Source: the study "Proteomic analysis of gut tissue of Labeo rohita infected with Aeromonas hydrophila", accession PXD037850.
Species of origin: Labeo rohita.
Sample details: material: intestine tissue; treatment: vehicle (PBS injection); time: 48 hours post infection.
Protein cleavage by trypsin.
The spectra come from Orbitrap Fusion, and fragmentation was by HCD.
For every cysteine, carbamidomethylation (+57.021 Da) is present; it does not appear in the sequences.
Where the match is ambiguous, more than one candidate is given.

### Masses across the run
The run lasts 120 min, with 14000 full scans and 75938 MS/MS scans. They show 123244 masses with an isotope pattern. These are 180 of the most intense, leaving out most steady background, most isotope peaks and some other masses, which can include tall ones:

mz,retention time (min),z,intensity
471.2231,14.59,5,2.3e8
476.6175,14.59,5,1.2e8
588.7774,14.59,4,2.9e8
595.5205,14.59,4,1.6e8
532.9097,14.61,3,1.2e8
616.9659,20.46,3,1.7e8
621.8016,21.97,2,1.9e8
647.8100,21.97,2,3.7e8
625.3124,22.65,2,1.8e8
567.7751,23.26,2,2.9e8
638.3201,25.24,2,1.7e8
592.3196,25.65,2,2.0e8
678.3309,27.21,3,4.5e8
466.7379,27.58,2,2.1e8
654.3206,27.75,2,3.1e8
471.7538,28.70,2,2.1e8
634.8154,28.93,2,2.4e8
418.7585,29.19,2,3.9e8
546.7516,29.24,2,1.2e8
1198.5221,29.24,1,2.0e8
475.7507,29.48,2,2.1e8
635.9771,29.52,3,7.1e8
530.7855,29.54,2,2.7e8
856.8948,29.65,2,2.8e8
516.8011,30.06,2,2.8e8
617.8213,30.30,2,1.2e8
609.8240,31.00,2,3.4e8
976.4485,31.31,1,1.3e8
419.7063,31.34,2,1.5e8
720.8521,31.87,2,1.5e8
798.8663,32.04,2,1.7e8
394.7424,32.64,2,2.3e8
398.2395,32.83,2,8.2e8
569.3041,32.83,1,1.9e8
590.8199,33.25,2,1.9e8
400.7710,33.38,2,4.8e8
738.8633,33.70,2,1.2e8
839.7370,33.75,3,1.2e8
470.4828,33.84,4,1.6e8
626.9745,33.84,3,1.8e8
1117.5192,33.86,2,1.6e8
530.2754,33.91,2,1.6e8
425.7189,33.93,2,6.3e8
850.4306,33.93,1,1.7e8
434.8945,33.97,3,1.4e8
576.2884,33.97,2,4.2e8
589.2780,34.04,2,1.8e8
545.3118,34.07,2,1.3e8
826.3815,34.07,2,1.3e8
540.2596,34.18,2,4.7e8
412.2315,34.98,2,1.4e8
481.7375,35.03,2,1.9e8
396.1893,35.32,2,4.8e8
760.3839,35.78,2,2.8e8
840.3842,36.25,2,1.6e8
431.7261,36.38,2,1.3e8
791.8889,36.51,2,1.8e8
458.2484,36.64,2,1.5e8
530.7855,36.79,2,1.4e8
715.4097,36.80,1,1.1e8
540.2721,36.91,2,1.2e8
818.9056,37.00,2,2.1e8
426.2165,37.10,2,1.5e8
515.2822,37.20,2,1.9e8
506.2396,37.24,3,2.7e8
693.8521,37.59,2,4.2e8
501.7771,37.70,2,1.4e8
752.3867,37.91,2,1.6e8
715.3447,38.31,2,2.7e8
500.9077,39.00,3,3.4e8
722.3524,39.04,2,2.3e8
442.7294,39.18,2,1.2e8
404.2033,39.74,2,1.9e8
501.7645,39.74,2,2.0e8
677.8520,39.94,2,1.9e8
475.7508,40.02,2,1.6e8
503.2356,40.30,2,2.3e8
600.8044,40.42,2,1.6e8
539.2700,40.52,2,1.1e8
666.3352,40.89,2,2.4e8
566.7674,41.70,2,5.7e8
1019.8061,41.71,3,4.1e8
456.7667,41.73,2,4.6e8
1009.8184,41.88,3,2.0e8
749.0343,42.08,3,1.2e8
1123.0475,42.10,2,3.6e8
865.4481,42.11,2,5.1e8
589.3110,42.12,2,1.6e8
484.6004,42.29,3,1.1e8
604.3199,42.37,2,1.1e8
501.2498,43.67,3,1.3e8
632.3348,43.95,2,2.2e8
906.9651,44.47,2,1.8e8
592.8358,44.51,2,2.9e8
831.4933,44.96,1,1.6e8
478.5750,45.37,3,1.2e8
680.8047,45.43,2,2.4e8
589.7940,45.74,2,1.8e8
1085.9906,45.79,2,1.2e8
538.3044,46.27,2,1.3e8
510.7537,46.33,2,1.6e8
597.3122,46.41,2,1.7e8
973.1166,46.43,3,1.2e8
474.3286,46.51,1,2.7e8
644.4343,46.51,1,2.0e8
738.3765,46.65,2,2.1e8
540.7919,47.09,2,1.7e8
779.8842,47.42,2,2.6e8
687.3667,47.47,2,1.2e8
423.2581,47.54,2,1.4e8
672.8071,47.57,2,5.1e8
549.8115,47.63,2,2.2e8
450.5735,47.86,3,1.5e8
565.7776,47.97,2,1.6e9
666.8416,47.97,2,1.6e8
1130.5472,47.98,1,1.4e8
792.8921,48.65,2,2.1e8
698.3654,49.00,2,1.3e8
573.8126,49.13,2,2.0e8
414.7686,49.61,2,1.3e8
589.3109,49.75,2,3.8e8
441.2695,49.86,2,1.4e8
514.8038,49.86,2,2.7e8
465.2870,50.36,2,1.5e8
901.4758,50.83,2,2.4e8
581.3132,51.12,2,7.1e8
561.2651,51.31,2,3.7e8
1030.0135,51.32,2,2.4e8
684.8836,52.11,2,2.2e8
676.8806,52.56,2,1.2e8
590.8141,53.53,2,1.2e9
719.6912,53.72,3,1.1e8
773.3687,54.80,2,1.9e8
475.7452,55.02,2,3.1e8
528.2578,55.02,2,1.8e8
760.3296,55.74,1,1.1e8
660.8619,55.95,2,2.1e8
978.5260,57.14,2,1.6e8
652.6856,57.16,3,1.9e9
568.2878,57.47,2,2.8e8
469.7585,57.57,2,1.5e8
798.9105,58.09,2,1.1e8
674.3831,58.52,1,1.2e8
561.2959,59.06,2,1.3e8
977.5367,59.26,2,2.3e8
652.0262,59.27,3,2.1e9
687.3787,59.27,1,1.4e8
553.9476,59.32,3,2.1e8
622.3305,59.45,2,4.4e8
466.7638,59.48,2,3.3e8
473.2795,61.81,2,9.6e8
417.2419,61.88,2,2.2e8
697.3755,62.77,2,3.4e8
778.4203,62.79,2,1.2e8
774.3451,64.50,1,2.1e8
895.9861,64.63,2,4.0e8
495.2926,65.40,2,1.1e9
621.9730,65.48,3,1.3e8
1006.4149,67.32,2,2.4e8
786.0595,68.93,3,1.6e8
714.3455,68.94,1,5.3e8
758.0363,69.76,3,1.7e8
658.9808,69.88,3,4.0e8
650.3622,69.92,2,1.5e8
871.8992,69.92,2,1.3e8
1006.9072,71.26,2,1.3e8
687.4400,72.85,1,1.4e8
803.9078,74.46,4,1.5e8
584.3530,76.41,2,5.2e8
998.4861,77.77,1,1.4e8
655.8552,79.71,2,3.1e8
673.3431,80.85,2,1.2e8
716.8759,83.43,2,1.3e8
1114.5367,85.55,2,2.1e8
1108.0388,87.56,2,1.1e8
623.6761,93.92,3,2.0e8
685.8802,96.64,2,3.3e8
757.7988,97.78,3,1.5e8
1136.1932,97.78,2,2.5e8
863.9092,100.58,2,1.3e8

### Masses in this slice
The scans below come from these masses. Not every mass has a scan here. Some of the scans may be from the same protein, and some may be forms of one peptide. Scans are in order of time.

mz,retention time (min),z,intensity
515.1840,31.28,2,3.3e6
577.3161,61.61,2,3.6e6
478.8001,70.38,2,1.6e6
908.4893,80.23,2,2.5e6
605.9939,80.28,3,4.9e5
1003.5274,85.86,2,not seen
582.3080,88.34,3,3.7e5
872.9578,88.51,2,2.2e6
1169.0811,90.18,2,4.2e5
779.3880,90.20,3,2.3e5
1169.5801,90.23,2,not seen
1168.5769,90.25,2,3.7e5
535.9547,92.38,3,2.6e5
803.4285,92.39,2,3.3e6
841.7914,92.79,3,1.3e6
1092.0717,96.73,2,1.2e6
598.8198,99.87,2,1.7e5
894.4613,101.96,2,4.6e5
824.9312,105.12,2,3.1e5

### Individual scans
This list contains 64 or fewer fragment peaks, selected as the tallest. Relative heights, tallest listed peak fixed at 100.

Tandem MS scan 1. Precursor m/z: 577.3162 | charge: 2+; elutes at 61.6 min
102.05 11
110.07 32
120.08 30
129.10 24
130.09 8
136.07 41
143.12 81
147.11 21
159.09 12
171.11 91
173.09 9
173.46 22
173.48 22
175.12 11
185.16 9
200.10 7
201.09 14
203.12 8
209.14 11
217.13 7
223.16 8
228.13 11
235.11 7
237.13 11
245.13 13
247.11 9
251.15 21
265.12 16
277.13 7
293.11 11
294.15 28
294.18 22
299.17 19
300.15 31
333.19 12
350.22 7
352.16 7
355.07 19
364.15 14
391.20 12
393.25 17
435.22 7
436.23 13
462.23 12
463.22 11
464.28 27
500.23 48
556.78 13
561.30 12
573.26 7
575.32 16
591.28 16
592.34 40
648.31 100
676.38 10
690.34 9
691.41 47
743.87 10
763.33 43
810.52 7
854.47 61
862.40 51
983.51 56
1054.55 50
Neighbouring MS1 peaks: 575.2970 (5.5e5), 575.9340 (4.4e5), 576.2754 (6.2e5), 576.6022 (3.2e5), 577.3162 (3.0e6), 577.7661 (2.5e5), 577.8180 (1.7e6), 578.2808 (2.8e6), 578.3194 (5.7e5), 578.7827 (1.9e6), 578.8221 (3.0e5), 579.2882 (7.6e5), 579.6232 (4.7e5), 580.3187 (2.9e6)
Best hit: VAEYVQAVFK, confident, 99%
Labelled peaks:
102.05 11 immonium E
110.07 32 n/a
120.08 30 immonium F
129.10 24 y1-H2O
130.09 8 y1-NH3
136.07 41 immonium Y
143.12 81 a2
147.11 21 y1
159.09 12 n/a
171.11 91 b2
173.09 9 internal-AE-CO
173.46 22 n/a
173.48 22 n/a
175.12 11 n/a
185.16 9 n/a
200.10 7 internal-QA
201.09 14 internal-AE
203.12 8 n/a
209.14 11 n/a
217.13 7 n/a
223.16 8 n/a
228.13 11 internal-VQ
235.11 7 n/a
237.13 11 n/a
245.13 13 n/a
247.11 9 n/a
251.15 21 n/a
265.12 16 internal-EY-CO
277.13 7 n/a
293.11 11 internal-EY
294.15 28 n/a
294.18 22 y2
299.17 19 internal-VQA
300.15 31 b3
333.19 12 n/a
350.22 7 n/a
352.16 7 n/a
355.07 19 n/a
364.15 14 internal-AEY
391.20 12 internal-YVQ
393.25 17 y3
435.22 7 n/a
436.23 13 n/a
462.23 12 internal-YVQA
463.22 11 b4
464.28 27 y4
500.23 48 n/a
556.78 13 n/a
561.30 12 n/a
573.26 7 n/a
575.32 16 y5-NH3
591.28 16 n/a
592.34 40 y5
648.31 100 n/a
676.38 10 n/a
690.34 9 b6
691.41 47 y6
743.87 10 n/a
763.33 43 n/a
810.52 7 n/a
854.47 61 y7
862.40 51 n/a
983.51 56 y8
1054.55 50 y9

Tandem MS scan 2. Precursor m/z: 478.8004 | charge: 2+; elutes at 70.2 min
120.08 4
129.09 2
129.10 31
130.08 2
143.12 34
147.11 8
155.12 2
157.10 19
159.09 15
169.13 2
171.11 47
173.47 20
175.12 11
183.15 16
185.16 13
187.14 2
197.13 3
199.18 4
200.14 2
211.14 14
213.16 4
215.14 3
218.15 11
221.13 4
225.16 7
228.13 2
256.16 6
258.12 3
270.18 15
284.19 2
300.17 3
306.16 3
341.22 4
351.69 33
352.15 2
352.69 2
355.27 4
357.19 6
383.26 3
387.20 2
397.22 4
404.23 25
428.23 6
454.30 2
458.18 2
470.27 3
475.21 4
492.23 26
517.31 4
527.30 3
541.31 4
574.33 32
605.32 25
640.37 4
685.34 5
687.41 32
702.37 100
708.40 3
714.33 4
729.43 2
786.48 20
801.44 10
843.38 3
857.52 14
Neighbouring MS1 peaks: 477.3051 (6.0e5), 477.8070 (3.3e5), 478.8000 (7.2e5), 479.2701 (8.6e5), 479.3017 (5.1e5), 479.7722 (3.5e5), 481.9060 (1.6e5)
Best hit: VAVLGIWAK, confident, 99%
Labelled peaks:
120.08 4 n/a
129.09 2 n/a
129.10 31 y1-H2O
130.08 2 y1-NH3
143.12 34 a2
147.11 8 y1
155.12 2 n/a
157.10 19 n/a
159.09 15 immonium W
169.13 2 n/a
171.11 47 b2
173.47 20 n/a
175.12 11 n/a
183.15 16 n/a
185.16 13 n/a
187.14 2 n/a
197.13 3 n/a
199.18 4 n/a
200.14 2 y2-H2O
211.14 14 n/a
213.16 4 n/a
215.14 3 n/a
218.15 11 y2
221.13 4 n/a
225.16 7 n/a
228.13 2 n/a
256.16 6 n/a
258.12 3 n/a
270.18 15 b3
284.19 2 internal-AVL
300.17 3 n/a
306.16 3 n/a
341.22 4 internal-AVLG
351.69 33 n/a
352.15 2 n/a
352.69 2 n/a
355.27 4 a4
357.19 6 internal-GIW
383.26 3 b4
387.20 2 y3-NH3
397.22 4 n/a
404.23 25 y3
428.23 6 internal-GIWA
454.30 2 n/a
458.18 2 n/a
470.27 3 internal-LGIW
475.21 4 n/a
492.23 26 n/a
517.31 4 y4
527.30 3 n/a
541.31 4 n/a
574.33 32 y5
605.32 25 n/a
640.37 4 n/a
685.34 5 n/a
687.41 32 y6
702.37 100 n/a
708.40 3 n/a
714.33 4 n/a
729.43 2 n/a
786.48 20 y7
801.44 10 n/a
843.38 3 n/a
857.52 14 y8
Likely also present: GVVPLWMR (2+), giving b2 157.10, y1 175.12, b3 256.16, y2 306.16, y3 492.23, y4 605.32, y5 702.37, y6 801.44

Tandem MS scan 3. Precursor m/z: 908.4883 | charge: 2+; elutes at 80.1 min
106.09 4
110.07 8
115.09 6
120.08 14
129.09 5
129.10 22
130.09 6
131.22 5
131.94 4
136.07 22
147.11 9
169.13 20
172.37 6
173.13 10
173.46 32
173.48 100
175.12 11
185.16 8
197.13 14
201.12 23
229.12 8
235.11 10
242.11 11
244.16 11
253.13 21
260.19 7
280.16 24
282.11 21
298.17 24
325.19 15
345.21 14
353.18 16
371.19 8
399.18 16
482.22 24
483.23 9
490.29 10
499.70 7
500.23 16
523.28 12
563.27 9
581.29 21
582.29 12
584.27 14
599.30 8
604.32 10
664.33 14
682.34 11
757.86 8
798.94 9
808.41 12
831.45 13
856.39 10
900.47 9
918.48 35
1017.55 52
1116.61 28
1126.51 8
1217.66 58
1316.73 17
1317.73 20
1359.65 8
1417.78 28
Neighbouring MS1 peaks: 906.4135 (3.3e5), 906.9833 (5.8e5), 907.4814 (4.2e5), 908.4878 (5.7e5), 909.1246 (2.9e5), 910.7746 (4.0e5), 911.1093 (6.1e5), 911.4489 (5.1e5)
Best hit: DSPVTVTVVSNLNTLEK, confident, 98%
Labelled peaks:
106.09 4 n/a
110.07 8 n/a
115.09 6 n/a
120.08 14 n/a
129.09 5 n/a
129.10 22 y1-H2O
130.09 6 y1-NH3
131.22 5 n/a
131.94 4 n/a
136.07 22 n/a
147.11 9 y1
169.13 20 n/a
172.37 6 n/a
173.13 10 n/a
173.46 32 n/a
173.48 100 n/a
175.12 11 n/a
185.16 8 n/a
197.13 14 n/a
201.12 23 n/a
229.12 8 n/a
235.11 10 n/a
242.11 11 n/a
244.16 11 n/a
253.13 21 n/a
260.19 7 n/a
280.16 24 internal-PVT-H2O
282.11 21 b3-H2O
298.17 24 internal-PVT
325.19 15 n/a
345.21 14 n/a
353.18 16 n/a
371.19 8 a4
399.18 16 b4
482.22 24 b5-H2O
483.23 9 n/a
490.29 10 y4
499.70 7 n/a
500.23 16 b5
523.28 12 n/a
563.27 9 n/a
581.29 21 b6-H2O
582.29 12 n/a
584.27 14 n/a
599.30 8 b6
604.32 10 y5
664.33 14 n/a
682.34 11 b7-H2O
757.86 8 n/a
798.94 9 y15-NH3++
808.41 12 n/a
831.45 13 y7
856.39 10 n/a
900.47 9 y8-H2O
918.48 35 y8
1017.55 52 y9
1116.61 28 y10
1126.51 8 n/a
1217.66 58 y11
1316.73 17 y12
1317.73 20 y12 isotope
1359.65 8 n/a
1417.78 28 y13

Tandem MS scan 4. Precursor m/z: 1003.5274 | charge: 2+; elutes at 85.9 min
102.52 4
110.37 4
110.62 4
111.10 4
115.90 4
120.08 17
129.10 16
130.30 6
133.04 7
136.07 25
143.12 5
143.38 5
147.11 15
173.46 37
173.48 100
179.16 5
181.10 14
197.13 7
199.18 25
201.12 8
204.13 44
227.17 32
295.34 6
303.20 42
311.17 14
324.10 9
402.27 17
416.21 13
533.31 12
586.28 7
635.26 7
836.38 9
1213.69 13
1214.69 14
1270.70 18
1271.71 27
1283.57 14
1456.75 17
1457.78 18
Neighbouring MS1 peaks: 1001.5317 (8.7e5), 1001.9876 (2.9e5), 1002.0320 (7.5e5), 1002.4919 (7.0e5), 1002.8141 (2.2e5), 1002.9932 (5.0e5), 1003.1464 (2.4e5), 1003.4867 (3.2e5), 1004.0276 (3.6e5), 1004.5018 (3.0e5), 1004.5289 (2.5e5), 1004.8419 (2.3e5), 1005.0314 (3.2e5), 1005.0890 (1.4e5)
Best hit: LLYCGEGPIQQTLMVVGK, fairly confident, 90%
Labelled peaks:
102.52 4 n/a
110.37 4 n/a
110.62 4 n/a
111.10 4 n/a
115.90 4 n/a
120.08 17 n/a
129.10 16 y1-H2O
130.30 6 n/a
133.04 7 immonium C(cam)
136.07 25 immonium Y
143.12 5 n/a
143.38 5 n/a
147.11 15 y1
173.46 37 n/a
173.48 100 n/a
179.16 5 n/a
181.10 14 n/a
197.13 7 n/a
199.18 25 a2
201.12 8 n/a
204.13 44 y2
227.17 32 b2
295.34 6 n/a
303.20 42 y3
311.17 14 n/a
324.10 9 n/a
402.27 17 y4
416.21 13 n/a
533.31 12 y5
586.28 7 n/a
635.26 7 n/a
836.38 9 n/a
1213.69 13 y11
1214.69 14 y11 isotope
1270.70 18 y12
1271.71 27 y12 isotope
1283.57 14 n/a
1456.75 17 n/a
1457.78 18 n/a

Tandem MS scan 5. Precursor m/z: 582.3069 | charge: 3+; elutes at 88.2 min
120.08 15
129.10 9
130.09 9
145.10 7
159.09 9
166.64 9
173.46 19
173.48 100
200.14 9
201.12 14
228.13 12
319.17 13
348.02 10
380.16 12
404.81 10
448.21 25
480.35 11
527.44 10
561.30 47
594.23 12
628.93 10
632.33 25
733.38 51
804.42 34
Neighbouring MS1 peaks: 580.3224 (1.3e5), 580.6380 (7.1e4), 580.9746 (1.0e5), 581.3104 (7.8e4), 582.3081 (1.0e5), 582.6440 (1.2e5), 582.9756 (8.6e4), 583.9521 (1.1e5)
Best hit: VQGEAITELATALESGR, fairly confident, 90%
Labelled peaks:
120.08 15 n/a
129.10 9 n/a
130.09 9 n/a
145.10 7 n/a
159.09 9 n/a
166.64 9 n/a
173.46 19 n/a
173.48 100 n/a
200.14 9 a2
201.12 14 n/a
228.13 12 b2
319.17 13 y3
348.02 10 n/a
380.16 12 n/a
404.81 10 n/a
448.21 25 y4
480.35 11 n/a
527.44 10 n/a
561.30 47 y5
594.23 12 n/a
628.93 10 n/a
632.33 25 y6
733.38 51 y7
804.42 34 y8

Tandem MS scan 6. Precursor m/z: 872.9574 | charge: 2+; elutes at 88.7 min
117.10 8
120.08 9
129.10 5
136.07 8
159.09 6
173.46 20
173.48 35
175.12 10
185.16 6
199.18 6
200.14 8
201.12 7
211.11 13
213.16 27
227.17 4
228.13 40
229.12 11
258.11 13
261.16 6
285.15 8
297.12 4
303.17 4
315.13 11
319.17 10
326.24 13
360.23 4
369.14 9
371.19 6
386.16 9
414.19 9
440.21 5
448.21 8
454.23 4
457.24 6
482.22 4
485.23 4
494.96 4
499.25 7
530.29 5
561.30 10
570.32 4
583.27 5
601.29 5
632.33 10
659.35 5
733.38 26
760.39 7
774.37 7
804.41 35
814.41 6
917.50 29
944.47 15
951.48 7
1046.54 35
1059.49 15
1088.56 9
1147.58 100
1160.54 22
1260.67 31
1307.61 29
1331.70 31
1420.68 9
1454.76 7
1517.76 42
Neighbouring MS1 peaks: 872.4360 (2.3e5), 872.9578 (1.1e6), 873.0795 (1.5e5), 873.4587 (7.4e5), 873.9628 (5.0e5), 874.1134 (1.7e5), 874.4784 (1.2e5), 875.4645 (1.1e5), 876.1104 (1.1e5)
The same neutral mass as scan 5, in a different charge state. Shared peaks include that scan's b2, y3, y4, y5, y6, y7 and y8.
Best hit: VQGEAITELATALESGR, confident, 99%
Labelled peaks:
117.10 8 n/a
120.08 9 n/a
129.10 5 n/a
136.07 8 n/a
159.09 6 n/a
173.46 20 n/a
173.48 35 n/a
175.12 10 y1
185.16 6 n/a
199.18 6 n/a
200.14 8 a2
201.12 7 n/a
211.11 13 b2-NH3
213.16 27 n/a
227.17 4 n/a
228.13 40 b2
229.12 11 n/a
258.11 13 internal-GEA
261.16 6 n/a
285.15 8 b3
297.12 4 internal-QGE-H2O
303.17 4 n/a
315.13 11 internal-QGE
319.17 10 y3
326.24 13 n/a
360.23 4 n/a
369.14 9 n/a
371.19 6 internal-GEAI
386.16 9 internal-QGEA
414.19 9 b4
440.21 5 n/a
448.21 8 y4
454.23 4 n/a
457.24 6 a5
482.22 4 n/a
485.23 4 b5
494.96 4 n/a
499.25 7 n/a
530.29 5 n/a
561.30 10 y5
570.32 4 n/a
583.27 5 n/a
601.29 5 n/a
632.33 10 y6
659.35 5 n/a
733.38 26 y7
760.39 7 n/a
774.37 7 n/a
804.41 35 y8
814.41 6 y16-H2O++
917.50 29 y9
944.47 15 n/a
951.48 7 n/a
1046.54 35 y10
1059.49 15 n/a
1088.56 9 n/a
1147.58 100 y11
1160.54 22 n/a
1260.67 31 y12
1307.61 29 n/a
1331.70 31 y13
1420.68 9 n/a
1454.76 7 n/a
1517.76 42 y15

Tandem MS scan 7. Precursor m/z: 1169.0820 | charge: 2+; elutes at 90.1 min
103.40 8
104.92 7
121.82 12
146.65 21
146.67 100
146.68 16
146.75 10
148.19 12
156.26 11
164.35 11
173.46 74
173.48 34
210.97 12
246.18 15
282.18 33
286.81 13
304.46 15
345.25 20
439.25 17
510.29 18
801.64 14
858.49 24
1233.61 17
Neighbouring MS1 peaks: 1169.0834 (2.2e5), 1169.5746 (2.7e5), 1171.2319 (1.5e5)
Best hit: APLLDYSAVDCCIGEEVVVVK via the M+1 peak, fairly confident, 90%
Labelled peaks:
103.40 8 n/a
104.92 7 n/a
121.82 12 n/a
146.65 21 n/a
146.67 100 n/a
146.68 16 n/a
146.75 10 n/a
148.19 12 n/a
156.26 11 n/a
164.35 11 n/a
173.46 74 n/a
173.48 34 n/a
210.97 12 n/a
246.18 15 y2
282.18 33 b3
286.81 13 n/a
304.46 15 n/a
345.25 20 y3
439.25 17 internal-PLLD
510.29 18 b5
801.64 14 n/a
858.49 24 y8
1233.61 17 n/a

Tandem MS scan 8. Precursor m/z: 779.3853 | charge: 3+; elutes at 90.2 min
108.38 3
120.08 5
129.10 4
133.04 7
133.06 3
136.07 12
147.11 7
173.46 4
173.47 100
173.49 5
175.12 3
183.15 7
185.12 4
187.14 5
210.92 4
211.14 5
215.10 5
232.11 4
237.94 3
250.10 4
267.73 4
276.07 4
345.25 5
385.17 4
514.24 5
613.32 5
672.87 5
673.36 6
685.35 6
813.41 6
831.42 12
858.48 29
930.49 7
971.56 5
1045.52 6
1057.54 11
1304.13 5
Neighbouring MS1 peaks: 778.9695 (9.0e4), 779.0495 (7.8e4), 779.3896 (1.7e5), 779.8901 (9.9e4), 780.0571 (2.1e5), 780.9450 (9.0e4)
Best hit: APLLDYSAVDCCIGEEVVVVK, fairly confident, 90%
Labelled peaks:
108.38 3 n/a
120.08 5 n/a
129.10 4 y1-H2O
133.04 7 immonium C(cam)
133.06 3 n/a
136.07 12 immonium Y
147.11 7 y1
173.46 4 n/a
173.47 100 n/a
173.49 5 n/a
175.12 3 n/a
183.15 7 n/a
185.12 4 n/a
187.14 5 n/a
210.92 4 n/a
211.14 5 n/a
215.10 5 n/a
232.11 4 n/a
237.94 3 n/a
250.10 4 n/a
267.73 4 n/a
276.07 4 n/a
345.25 5 y3
385.17 4 n/a
514.24 5 n/a
613.32 5 n/a
672.87 5 n/a
673.36 6 b6
685.35 6 n/a
813.41 6 b8-H2O
831.42 12 b8
858.48 29 y8
930.49 7 b9
971.56 5 y9
1045.52 6 b10
1057.54 11 n/a
1304.13 5 n/a

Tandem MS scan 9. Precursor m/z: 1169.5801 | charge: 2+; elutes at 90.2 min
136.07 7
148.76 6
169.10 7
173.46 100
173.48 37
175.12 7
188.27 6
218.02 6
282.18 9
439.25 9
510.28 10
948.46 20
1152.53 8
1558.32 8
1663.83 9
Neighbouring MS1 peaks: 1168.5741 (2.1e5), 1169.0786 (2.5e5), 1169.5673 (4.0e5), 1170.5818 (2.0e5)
Best hit: APLLDYSAVDCCIGEEVVVVK via the M+2 peak, tentative, 60%
Labelled peaks:
136.07 7 immonium Y
148.76 6 n/a
169.10 7 b2
173.46 100 n/a
173.48 37 n/a
175.12 7 n/a
188.27 6 n/a
218.02 6 n/a
282.18 9 b3
439.25 9 n/a
510.28 10 b5
948.46 20 n/a
1152.53 8 n/a
1558.32 8 n/a
1663.83 9 y15

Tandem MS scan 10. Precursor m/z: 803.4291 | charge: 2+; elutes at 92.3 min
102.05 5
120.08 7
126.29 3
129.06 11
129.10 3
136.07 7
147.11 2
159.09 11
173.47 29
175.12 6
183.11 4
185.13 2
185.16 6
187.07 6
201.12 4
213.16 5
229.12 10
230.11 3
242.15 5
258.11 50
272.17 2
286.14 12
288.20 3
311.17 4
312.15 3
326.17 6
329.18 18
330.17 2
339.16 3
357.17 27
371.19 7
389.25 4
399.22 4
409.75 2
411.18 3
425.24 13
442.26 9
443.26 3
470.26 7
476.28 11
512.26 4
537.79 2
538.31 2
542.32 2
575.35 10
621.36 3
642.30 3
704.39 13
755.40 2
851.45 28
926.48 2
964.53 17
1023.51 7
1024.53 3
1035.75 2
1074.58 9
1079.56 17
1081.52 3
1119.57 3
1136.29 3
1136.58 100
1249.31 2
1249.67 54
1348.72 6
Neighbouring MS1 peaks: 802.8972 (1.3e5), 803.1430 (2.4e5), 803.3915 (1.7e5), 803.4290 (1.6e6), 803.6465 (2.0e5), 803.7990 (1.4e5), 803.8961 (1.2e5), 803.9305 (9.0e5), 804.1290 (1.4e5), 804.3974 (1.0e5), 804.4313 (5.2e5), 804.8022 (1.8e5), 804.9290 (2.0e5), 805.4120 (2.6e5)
Best hit: AGEVLGDLFEVSTIR, confident, 99%
Labelled peaks:
102.05 5 immonium E
120.08 7 immonium F
126.29 3 n/a
129.06 11 b2
129.10 3 n/a
136.07 7 n/a
147.11 2 n/a
159.09 11 n/a
173.47 29 n/a
175.12 6 y1
183.11 4 n/a
185.13 2 n/a
185.16 6 internal-VL-CO
187.07 6 internal-GE
201.12 4 internal-EV-CO
213.16 5 internal-VL
229.12 10 internal-EV
230.11 3 a3
242.15 5 n/a
258.11 50 b3
272.17 2 n/a
286.14 12 internal-GEV
288.20 3 y2
311.17 4 n/a
312.15 3 n/a
326.17 6 n/a
329.18 18 a4
330.17 2 n/a
339.16 3 b4-H2O
357.17 27 b4
371.19 7 n/a
389.25 4 y3
399.22 4 internal-GEVL
409.75 2 n/a
411.18 3 n/a
425.24 13 n/a
442.26 9 a5
443.26 3 n/a
470.26 7 b5
476.28 11 y4
512.26 4 n/a
537.79 2 n/a
538.31 2 n/a
542.32 2 n/a
575.35 10 y5
621.36 3 n/a
642.30 3 b7
704.39 13 y6
755.40 2 n/a
851.45 28 y7
926.48 2 n/a
964.53 17 y8
1023.51 7 n/a
1024.53 3 n/a
1035.75 2 n/a
1074.58 9 n/a
1079.56 17 y9
1081.52 3 n/a
1119.57 3 y10-NH3
1136.29 3 n/a
1136.58 100 y10
1249.31 2 n/a
1249.67 54 y11
1348.72 6 n/a

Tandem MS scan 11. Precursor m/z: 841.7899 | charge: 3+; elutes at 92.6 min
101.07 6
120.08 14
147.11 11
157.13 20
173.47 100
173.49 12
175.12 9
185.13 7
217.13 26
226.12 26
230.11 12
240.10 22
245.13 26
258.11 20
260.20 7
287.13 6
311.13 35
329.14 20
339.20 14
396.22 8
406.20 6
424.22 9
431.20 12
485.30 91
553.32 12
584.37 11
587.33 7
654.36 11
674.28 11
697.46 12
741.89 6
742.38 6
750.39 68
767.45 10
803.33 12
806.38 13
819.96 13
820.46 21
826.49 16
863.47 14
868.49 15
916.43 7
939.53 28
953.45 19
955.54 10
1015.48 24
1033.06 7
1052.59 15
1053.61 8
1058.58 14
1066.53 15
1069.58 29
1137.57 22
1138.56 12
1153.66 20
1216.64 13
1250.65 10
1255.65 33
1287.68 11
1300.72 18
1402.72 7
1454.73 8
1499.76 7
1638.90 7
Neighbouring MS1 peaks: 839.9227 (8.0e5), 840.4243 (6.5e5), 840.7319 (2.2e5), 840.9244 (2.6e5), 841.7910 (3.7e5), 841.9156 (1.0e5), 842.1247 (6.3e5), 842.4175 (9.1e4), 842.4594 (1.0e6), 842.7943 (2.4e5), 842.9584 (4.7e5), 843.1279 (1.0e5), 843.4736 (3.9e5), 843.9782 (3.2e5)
Best hit: EQALQEVSPQLFTIATLTGHAIR, confident, 99%
Labelled peaks:
101.07 6 immonium Q
120.08 14 immonium F
147.11 11 n/a
157.13 20 n/a
173.47 100 n/a
173.49 12 n/a
175.12 9 y1
185.13 7 n/a
217.13 26 n/a
226.12 26 n/a
230.11 12 a2
240.10 22 b2-H2O
245.13 26 n/a
258.11 20 b2
260.20 7 n/a
287.13 6 n/a
311.13 35 b3-H2O
329.14 20 b3
339.20 14 internal-PQL
396.22 8 n/a
406.20 6 n/a
424.22 9 b4-H2O
431.20 12 n/a
485.30 91 n/a
553.32 12 y5
584.37 11 n/a
587.33 7 n/a
654.36 11 y6
674.28 11 n/a
697.46 12 n/a
741.89 6 n/a
742.38 6 n/a
750.39 68 n/a
767.45 10 y7
803.33 12 n/a
806.38 13 n/a
819.96 13 y15++
820.46 21 y15++ isotope
826.49 16 n/a
863.47 14 y16++
868.49 15 y8
916.43 7 n/a
939.53 28 y9
953.45 19 n/a
955.54 10 n/a
1015.48 24 n/a
1033.06 7 y19-NH3++
1052.59 15 y10
1053.61 8 n/a
1058.58 14 n/a
1066.53 15 n/a
1069.58 29 n/a
1137.57 22 n/a
1138.56 12 n/a
1153.66 20 y11
1216.64 13 n/a
1250.65 10 n/a
1255.65 33 n/a
1287.68 11 n/a
1300.72 18 y12
1402.72 7 n/a
1454.73 8 b13-NH3
1499.76 7 n/a
1638.90 7 y15
Likely also present: ALPFWNEEIVPQIK (2+), giving y1 147.11, b2 185.13, y2 260.20, y4 485.30, y5 584.37, y6 697.46, y7 826.49, y8 955.54, y9 1069.58, y10 1255.65, y11 1402.72, y12 1499.76

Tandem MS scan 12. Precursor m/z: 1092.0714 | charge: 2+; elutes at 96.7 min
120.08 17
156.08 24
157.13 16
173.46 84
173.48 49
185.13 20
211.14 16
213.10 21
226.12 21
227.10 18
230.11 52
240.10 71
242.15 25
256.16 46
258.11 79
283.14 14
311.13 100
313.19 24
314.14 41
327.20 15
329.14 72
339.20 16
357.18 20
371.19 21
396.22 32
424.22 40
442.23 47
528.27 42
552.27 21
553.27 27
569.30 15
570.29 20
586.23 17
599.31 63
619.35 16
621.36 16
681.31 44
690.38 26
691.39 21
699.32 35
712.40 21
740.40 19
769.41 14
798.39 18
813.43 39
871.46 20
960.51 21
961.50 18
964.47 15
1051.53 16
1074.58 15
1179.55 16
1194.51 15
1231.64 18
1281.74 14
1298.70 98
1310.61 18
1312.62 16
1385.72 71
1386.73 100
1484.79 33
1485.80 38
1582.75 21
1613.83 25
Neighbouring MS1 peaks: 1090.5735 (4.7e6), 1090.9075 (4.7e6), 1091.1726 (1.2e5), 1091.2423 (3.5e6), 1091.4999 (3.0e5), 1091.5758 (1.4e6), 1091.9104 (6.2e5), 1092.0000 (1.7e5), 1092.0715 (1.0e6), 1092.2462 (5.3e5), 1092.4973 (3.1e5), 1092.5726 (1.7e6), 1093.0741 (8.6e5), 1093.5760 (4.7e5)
Against scan 11, the neutral mass is about 340.22 Da lighter. The peaks in common include scan 11's b2 and b3. Shifted by that mass: scan 11's y5 to 213.10 (y2 here), y6 to 314.14 (y3 here), y8 to 528.27 (y5 here), y9 to 599.31 (y6 here), y11 to 813.43 (y8 here).
Best hit: EQALQEVSPQLFTIATLTGH, confident, 99%
Labelled peaks:
120.08 17 immonium F
156.08 24 y1
157.13 16 internal-AL-CO
173.46 84 n/a
173.48 49 n/a
185.13 20 internal-AL
211.14 16 n/a
213.10 21 y2
226.12 21 internal-PQ
227.10 18 n/a
230.11 52 a2
240.10 71 b2-H2O
242.15 25 internal-LQ
256.16 46 n/a
258.11 79 b2
283.14 14 n/a
311.13 100 b3-H2O
313.19 24 internal-QAL
314.14 41 y3
327.20 15 n/a
329.14 72 b3
339.20 16 internal-PQL
357.18 20 internal-QEV
371.19 21 internal-LQE
396.22 32 n/a
424.22 40 b4-H2O
442.23 47 b4
528.27 42 y5
552.27 21 b5-H2O
553.27 27 n/a
569.30 15 n/a
570.29 20 b5
586.23 17 n/a
599.31 63 y6
619.35 16 n/a
621.36 16 n/a
681.31 44 b6-H2O
690.38 26 n/a
691.39 21 n/a
699.32 35 b6
712.40 21 y7
740.40 19 n/a
769.41 14 n/a
798.39 18 b7
813.43 39 y8
871.46 20 y16++
960.51 21 y9
961.50 18 n/a
964.47 15 b9-H2O
1051.53 16 n/a
1074.58 15 n/a
1179.55 16 n/a
1194.51 15 n/a
1231.64 18 n/a
1281.74 14 n/a
1298.70 98 y12
1310.61 18 n/a
1312.62 16 n/a
1385.72 71 y13
1386.73 100 y13 isotope
1484.79 33 y14
1485.80 38 y14 isotope
1582.75 21 n/a
1613.83 25 y15

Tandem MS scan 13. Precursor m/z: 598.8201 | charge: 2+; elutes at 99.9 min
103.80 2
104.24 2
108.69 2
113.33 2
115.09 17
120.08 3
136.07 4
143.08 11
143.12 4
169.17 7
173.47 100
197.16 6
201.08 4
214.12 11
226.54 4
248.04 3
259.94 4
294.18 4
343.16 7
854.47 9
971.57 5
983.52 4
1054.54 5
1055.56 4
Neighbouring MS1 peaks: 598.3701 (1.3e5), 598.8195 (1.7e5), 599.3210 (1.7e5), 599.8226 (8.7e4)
Best hit: (carb)-VAEYVQAVFK, tentative, 40%
Labelled peaks:
103.80 2 n/a
104.24 2 n/a
108.69 2 n/a
113.33 2 n/a
115.09 17 a1
120.08 3 immonium F
136.07 4 immonium Y
143.08 11 b1
143.12 4 n/a
169.17 7 n/a
173.47 100 n/a
197.16 6 n/a
201.08 4 n/a
214.12 11 b2
226.54 4 n/a
248.04 3 n/a
259.94 4 n/a
294.18 4 y2
343.16 7 b3
854.47 9 y7
971.57 5 n/a
983.52 4 y8
1054.54 5 y9
1055.56 4 n/a

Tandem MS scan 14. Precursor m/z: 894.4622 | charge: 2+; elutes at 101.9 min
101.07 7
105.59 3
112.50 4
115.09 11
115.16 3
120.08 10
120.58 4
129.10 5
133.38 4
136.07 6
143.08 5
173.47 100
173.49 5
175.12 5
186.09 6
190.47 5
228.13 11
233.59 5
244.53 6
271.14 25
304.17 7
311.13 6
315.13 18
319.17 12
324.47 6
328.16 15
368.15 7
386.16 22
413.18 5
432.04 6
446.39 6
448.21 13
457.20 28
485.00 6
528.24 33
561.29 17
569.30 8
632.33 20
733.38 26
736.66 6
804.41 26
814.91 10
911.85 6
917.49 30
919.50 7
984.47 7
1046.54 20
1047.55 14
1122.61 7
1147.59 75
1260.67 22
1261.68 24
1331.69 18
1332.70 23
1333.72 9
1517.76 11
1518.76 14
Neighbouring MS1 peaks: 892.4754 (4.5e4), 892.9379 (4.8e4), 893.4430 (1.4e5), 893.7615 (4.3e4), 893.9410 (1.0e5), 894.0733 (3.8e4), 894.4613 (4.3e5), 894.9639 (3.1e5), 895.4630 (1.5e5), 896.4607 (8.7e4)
Compared with scan 6, this peptide measures about 43.01 Da heavier. Shared peaks include scan 6's y7, y8, y9, y10, y11, y12, y13 and y15. Shifted by that mass: that scan's b2 to 271.14, b3 to 328.16, b4 to 457.20, b5 to 528.24.
Best hit: (carb)-VQGEAITELATALESGR, fairly confident, 90%
Labelled peaks:
101.07 7 immonium Q
105.59 3 n/a
112.50 4 n/a
115.09 11 a1
115.16 3 n/a
120.08 10 n/a
120.58 4 n/a
129.10 5 n/a
133.38 4 n/a
136.07 6 n/a
143.08 5 b1
173.47 100 n/a
173.49 5 n/a
175.12 5 y1
186.09 6 internal-QG
190.47 5 n/a
228.13 11 n/a
233.59 5 n/a
244.53 6 n/a
271.14 25 b2
304.17 7 n/a
311.13 6 b3-NH3
315.13 18 internal-QGE
319.17 12 y3
324.47 6 n/a
328.16 15 b3
368.15 7 n/a
386.16 22 internal-QGEA
413.18 5 n/a
432.04 6 n/a
446.39 6 n/a
448.21 13 y4
457.20 28 b4
485.00 6 n/a
528.24 33 b5
561.29 17 y5
569.30 8 n/a
632.33 20 y6
733.38 26 y7
736.66 6 n/a
804.41 26 y8
814.91 10 y16-NH3++
911.85 6 n/a
917.49 30 y9
919.50 7 n/a
984.47 7 n/a
1046.54 20 y10
1047.55 14 n/a
1122.61 7 n/a
1147.59 75 y11
1260.67 22 y12
1261.68 24 y12 isotope
1331.69 18 y13
1332.70 23 y13 isotope
1333.72 9 n/a
1517.76 11 y15
1518.76 14 y15 isotope

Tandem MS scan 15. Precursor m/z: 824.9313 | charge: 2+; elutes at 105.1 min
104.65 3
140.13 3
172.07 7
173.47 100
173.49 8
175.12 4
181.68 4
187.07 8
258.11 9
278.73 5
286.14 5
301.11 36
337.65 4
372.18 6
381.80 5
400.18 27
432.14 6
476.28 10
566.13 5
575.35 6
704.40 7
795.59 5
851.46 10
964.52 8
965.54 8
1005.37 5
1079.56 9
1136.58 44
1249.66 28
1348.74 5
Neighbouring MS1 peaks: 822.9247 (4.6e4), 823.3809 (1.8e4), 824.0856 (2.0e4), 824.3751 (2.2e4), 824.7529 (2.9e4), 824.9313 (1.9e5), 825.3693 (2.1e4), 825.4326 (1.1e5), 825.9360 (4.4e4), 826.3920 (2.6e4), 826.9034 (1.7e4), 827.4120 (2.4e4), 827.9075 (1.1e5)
Against scan 10, this peptide measures about 43.00 Da heavier. Shared peaks include scan 10's y1, y4, y5, y6, y7, y9, y10 and y11. Moved by the same mass: that scan's b2 to 172.07, b3 to 301.11, b4 to 400.18.
Best hit: (carb)-AGEVLGDLFEVSTIR, fairly confident, 85%
Labelled peaks:
104.65 3 n/a
140.13 3 n/a
172.07 7 b2
173.47 100 n/a
173.49 8 n/a
175.12 4 y1
181.68 4 n/a
187.07 8 internal-GE
258.11 9 n/a
278.73 5 n/a
286.14 5 internal-GEV
301.11 36 b3
337.65 4 n/a
372.18 6 a4
381.80 5 n/a
400.18 27 b4
432.14 6 n/a
476.28 10 y4
566.13 5 n/a
575.35 6 y5
704.40 7 y6
795.59 5 n/a
851.46 10 y7
964.52 8 n/a
965.54 8 n/a
1005.37 5 n/a
1079.56 9 y9
1136.58 44 y10
1249.66 28 y11
1348.74 5 y12

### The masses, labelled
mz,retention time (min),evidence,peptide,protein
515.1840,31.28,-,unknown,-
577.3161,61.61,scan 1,VAEYVQAVFK,Cytosol aminopeptidase domain-containing protein (A0ABQ8MF17)
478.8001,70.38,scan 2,VAVLGIWAK,Cytosol aminopeptidase domain-containing protein (A0ABQ8MF17)
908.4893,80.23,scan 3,DSPVTVTVVSNLNTLEK,Cytosol aminopeptidase domain-containing protein (A0ABQ8MF17)
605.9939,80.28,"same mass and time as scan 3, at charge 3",DSPVTVTVVSNLNTLEK,Cytosol aminopeptidase domain-containing protein (A0ABQ8MF17)
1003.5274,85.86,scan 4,LLYCGEGPIQQTLMVVGK,Cytosol aminopeptidase domain-containing protein (A0ABQ8MF17)
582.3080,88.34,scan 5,VQGEAITELATALESGR,Cytosol aminopeptidase domain-containing protein (A0ABQ8MF17)
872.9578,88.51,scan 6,VQGEAITELATALESGR,Cytosol aminopeptidase domain-containing protein (A0ABQ8MF17)
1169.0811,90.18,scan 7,APLLDYSAVDCCIGEEVVVVK via the M+1 peak,Cytosol aminopeptidase domain-containing protein (A0ABQ8MF17)
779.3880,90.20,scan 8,APLLDYSAVDCCIGEEVVVVK,Cytosol aminopeptidase domain-containing protein (A0ABQ8MF17)
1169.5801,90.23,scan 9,APLLDYSAVDCCIGEEVVVVK via the M+2 peak (uncertain),"Cytosol aminopeptidase domain-containing protein (A0ABQ8MF17), if the peptide is right"
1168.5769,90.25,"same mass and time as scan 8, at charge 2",APLLDYSAVDCCIGEEVVVVK,Cytosol aminopeptidase domain-containing protein (A0ABQ8MF17)
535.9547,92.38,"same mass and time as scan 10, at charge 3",AGEVLGDLFEVSTIR,Cytosol aminopeptidase domain-containing protein (A0ABQ8MF17)
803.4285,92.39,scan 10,AGEVLGDLFEVSTIR,Cytosol aminopeptidase domain-containing protein (A0ABQ8MF17)
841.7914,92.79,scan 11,EQALQEVSPQLFTIATLTGHAIR,Cytosol aminopeptidase domain-containing protein (A0ABQ8MF17)
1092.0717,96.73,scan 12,EQALQEVSPQLFTIATLTGH,Cytosol aminopeptidase domain-containing protein (A0ABQ8MF17)
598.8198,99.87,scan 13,(carb)-VAEYVQAVFK (only a guess),"Cytosol aminopeptidase domain-containing protein (A0ABQ8MF17), if the peptide is right"
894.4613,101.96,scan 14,(carb)-VQGEAITELATALESGR,Cytosol aminopeptidase domain-containing protein (A0ABQ8MF17)
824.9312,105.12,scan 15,(carb)-AGEVLGDLFEVSTIR,Cytosol aminopeptidase domain-containing protein (A0ABQ8MF17)

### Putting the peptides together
- Scans 1, 2, 3, 4, 5, 6, 7, 8, 10, 11, 12, 14 and 15: 9 peptides of Cytosol aminopeptidase domain-containing protein (H4Q32_007057, A0ABQ8MF17). These scans cover residues 63-83, 170-178, 181-197, 216-242, 267-284, 383-405 and 432-446 of its 534 residues. Scans 9 and 13 may belong here too.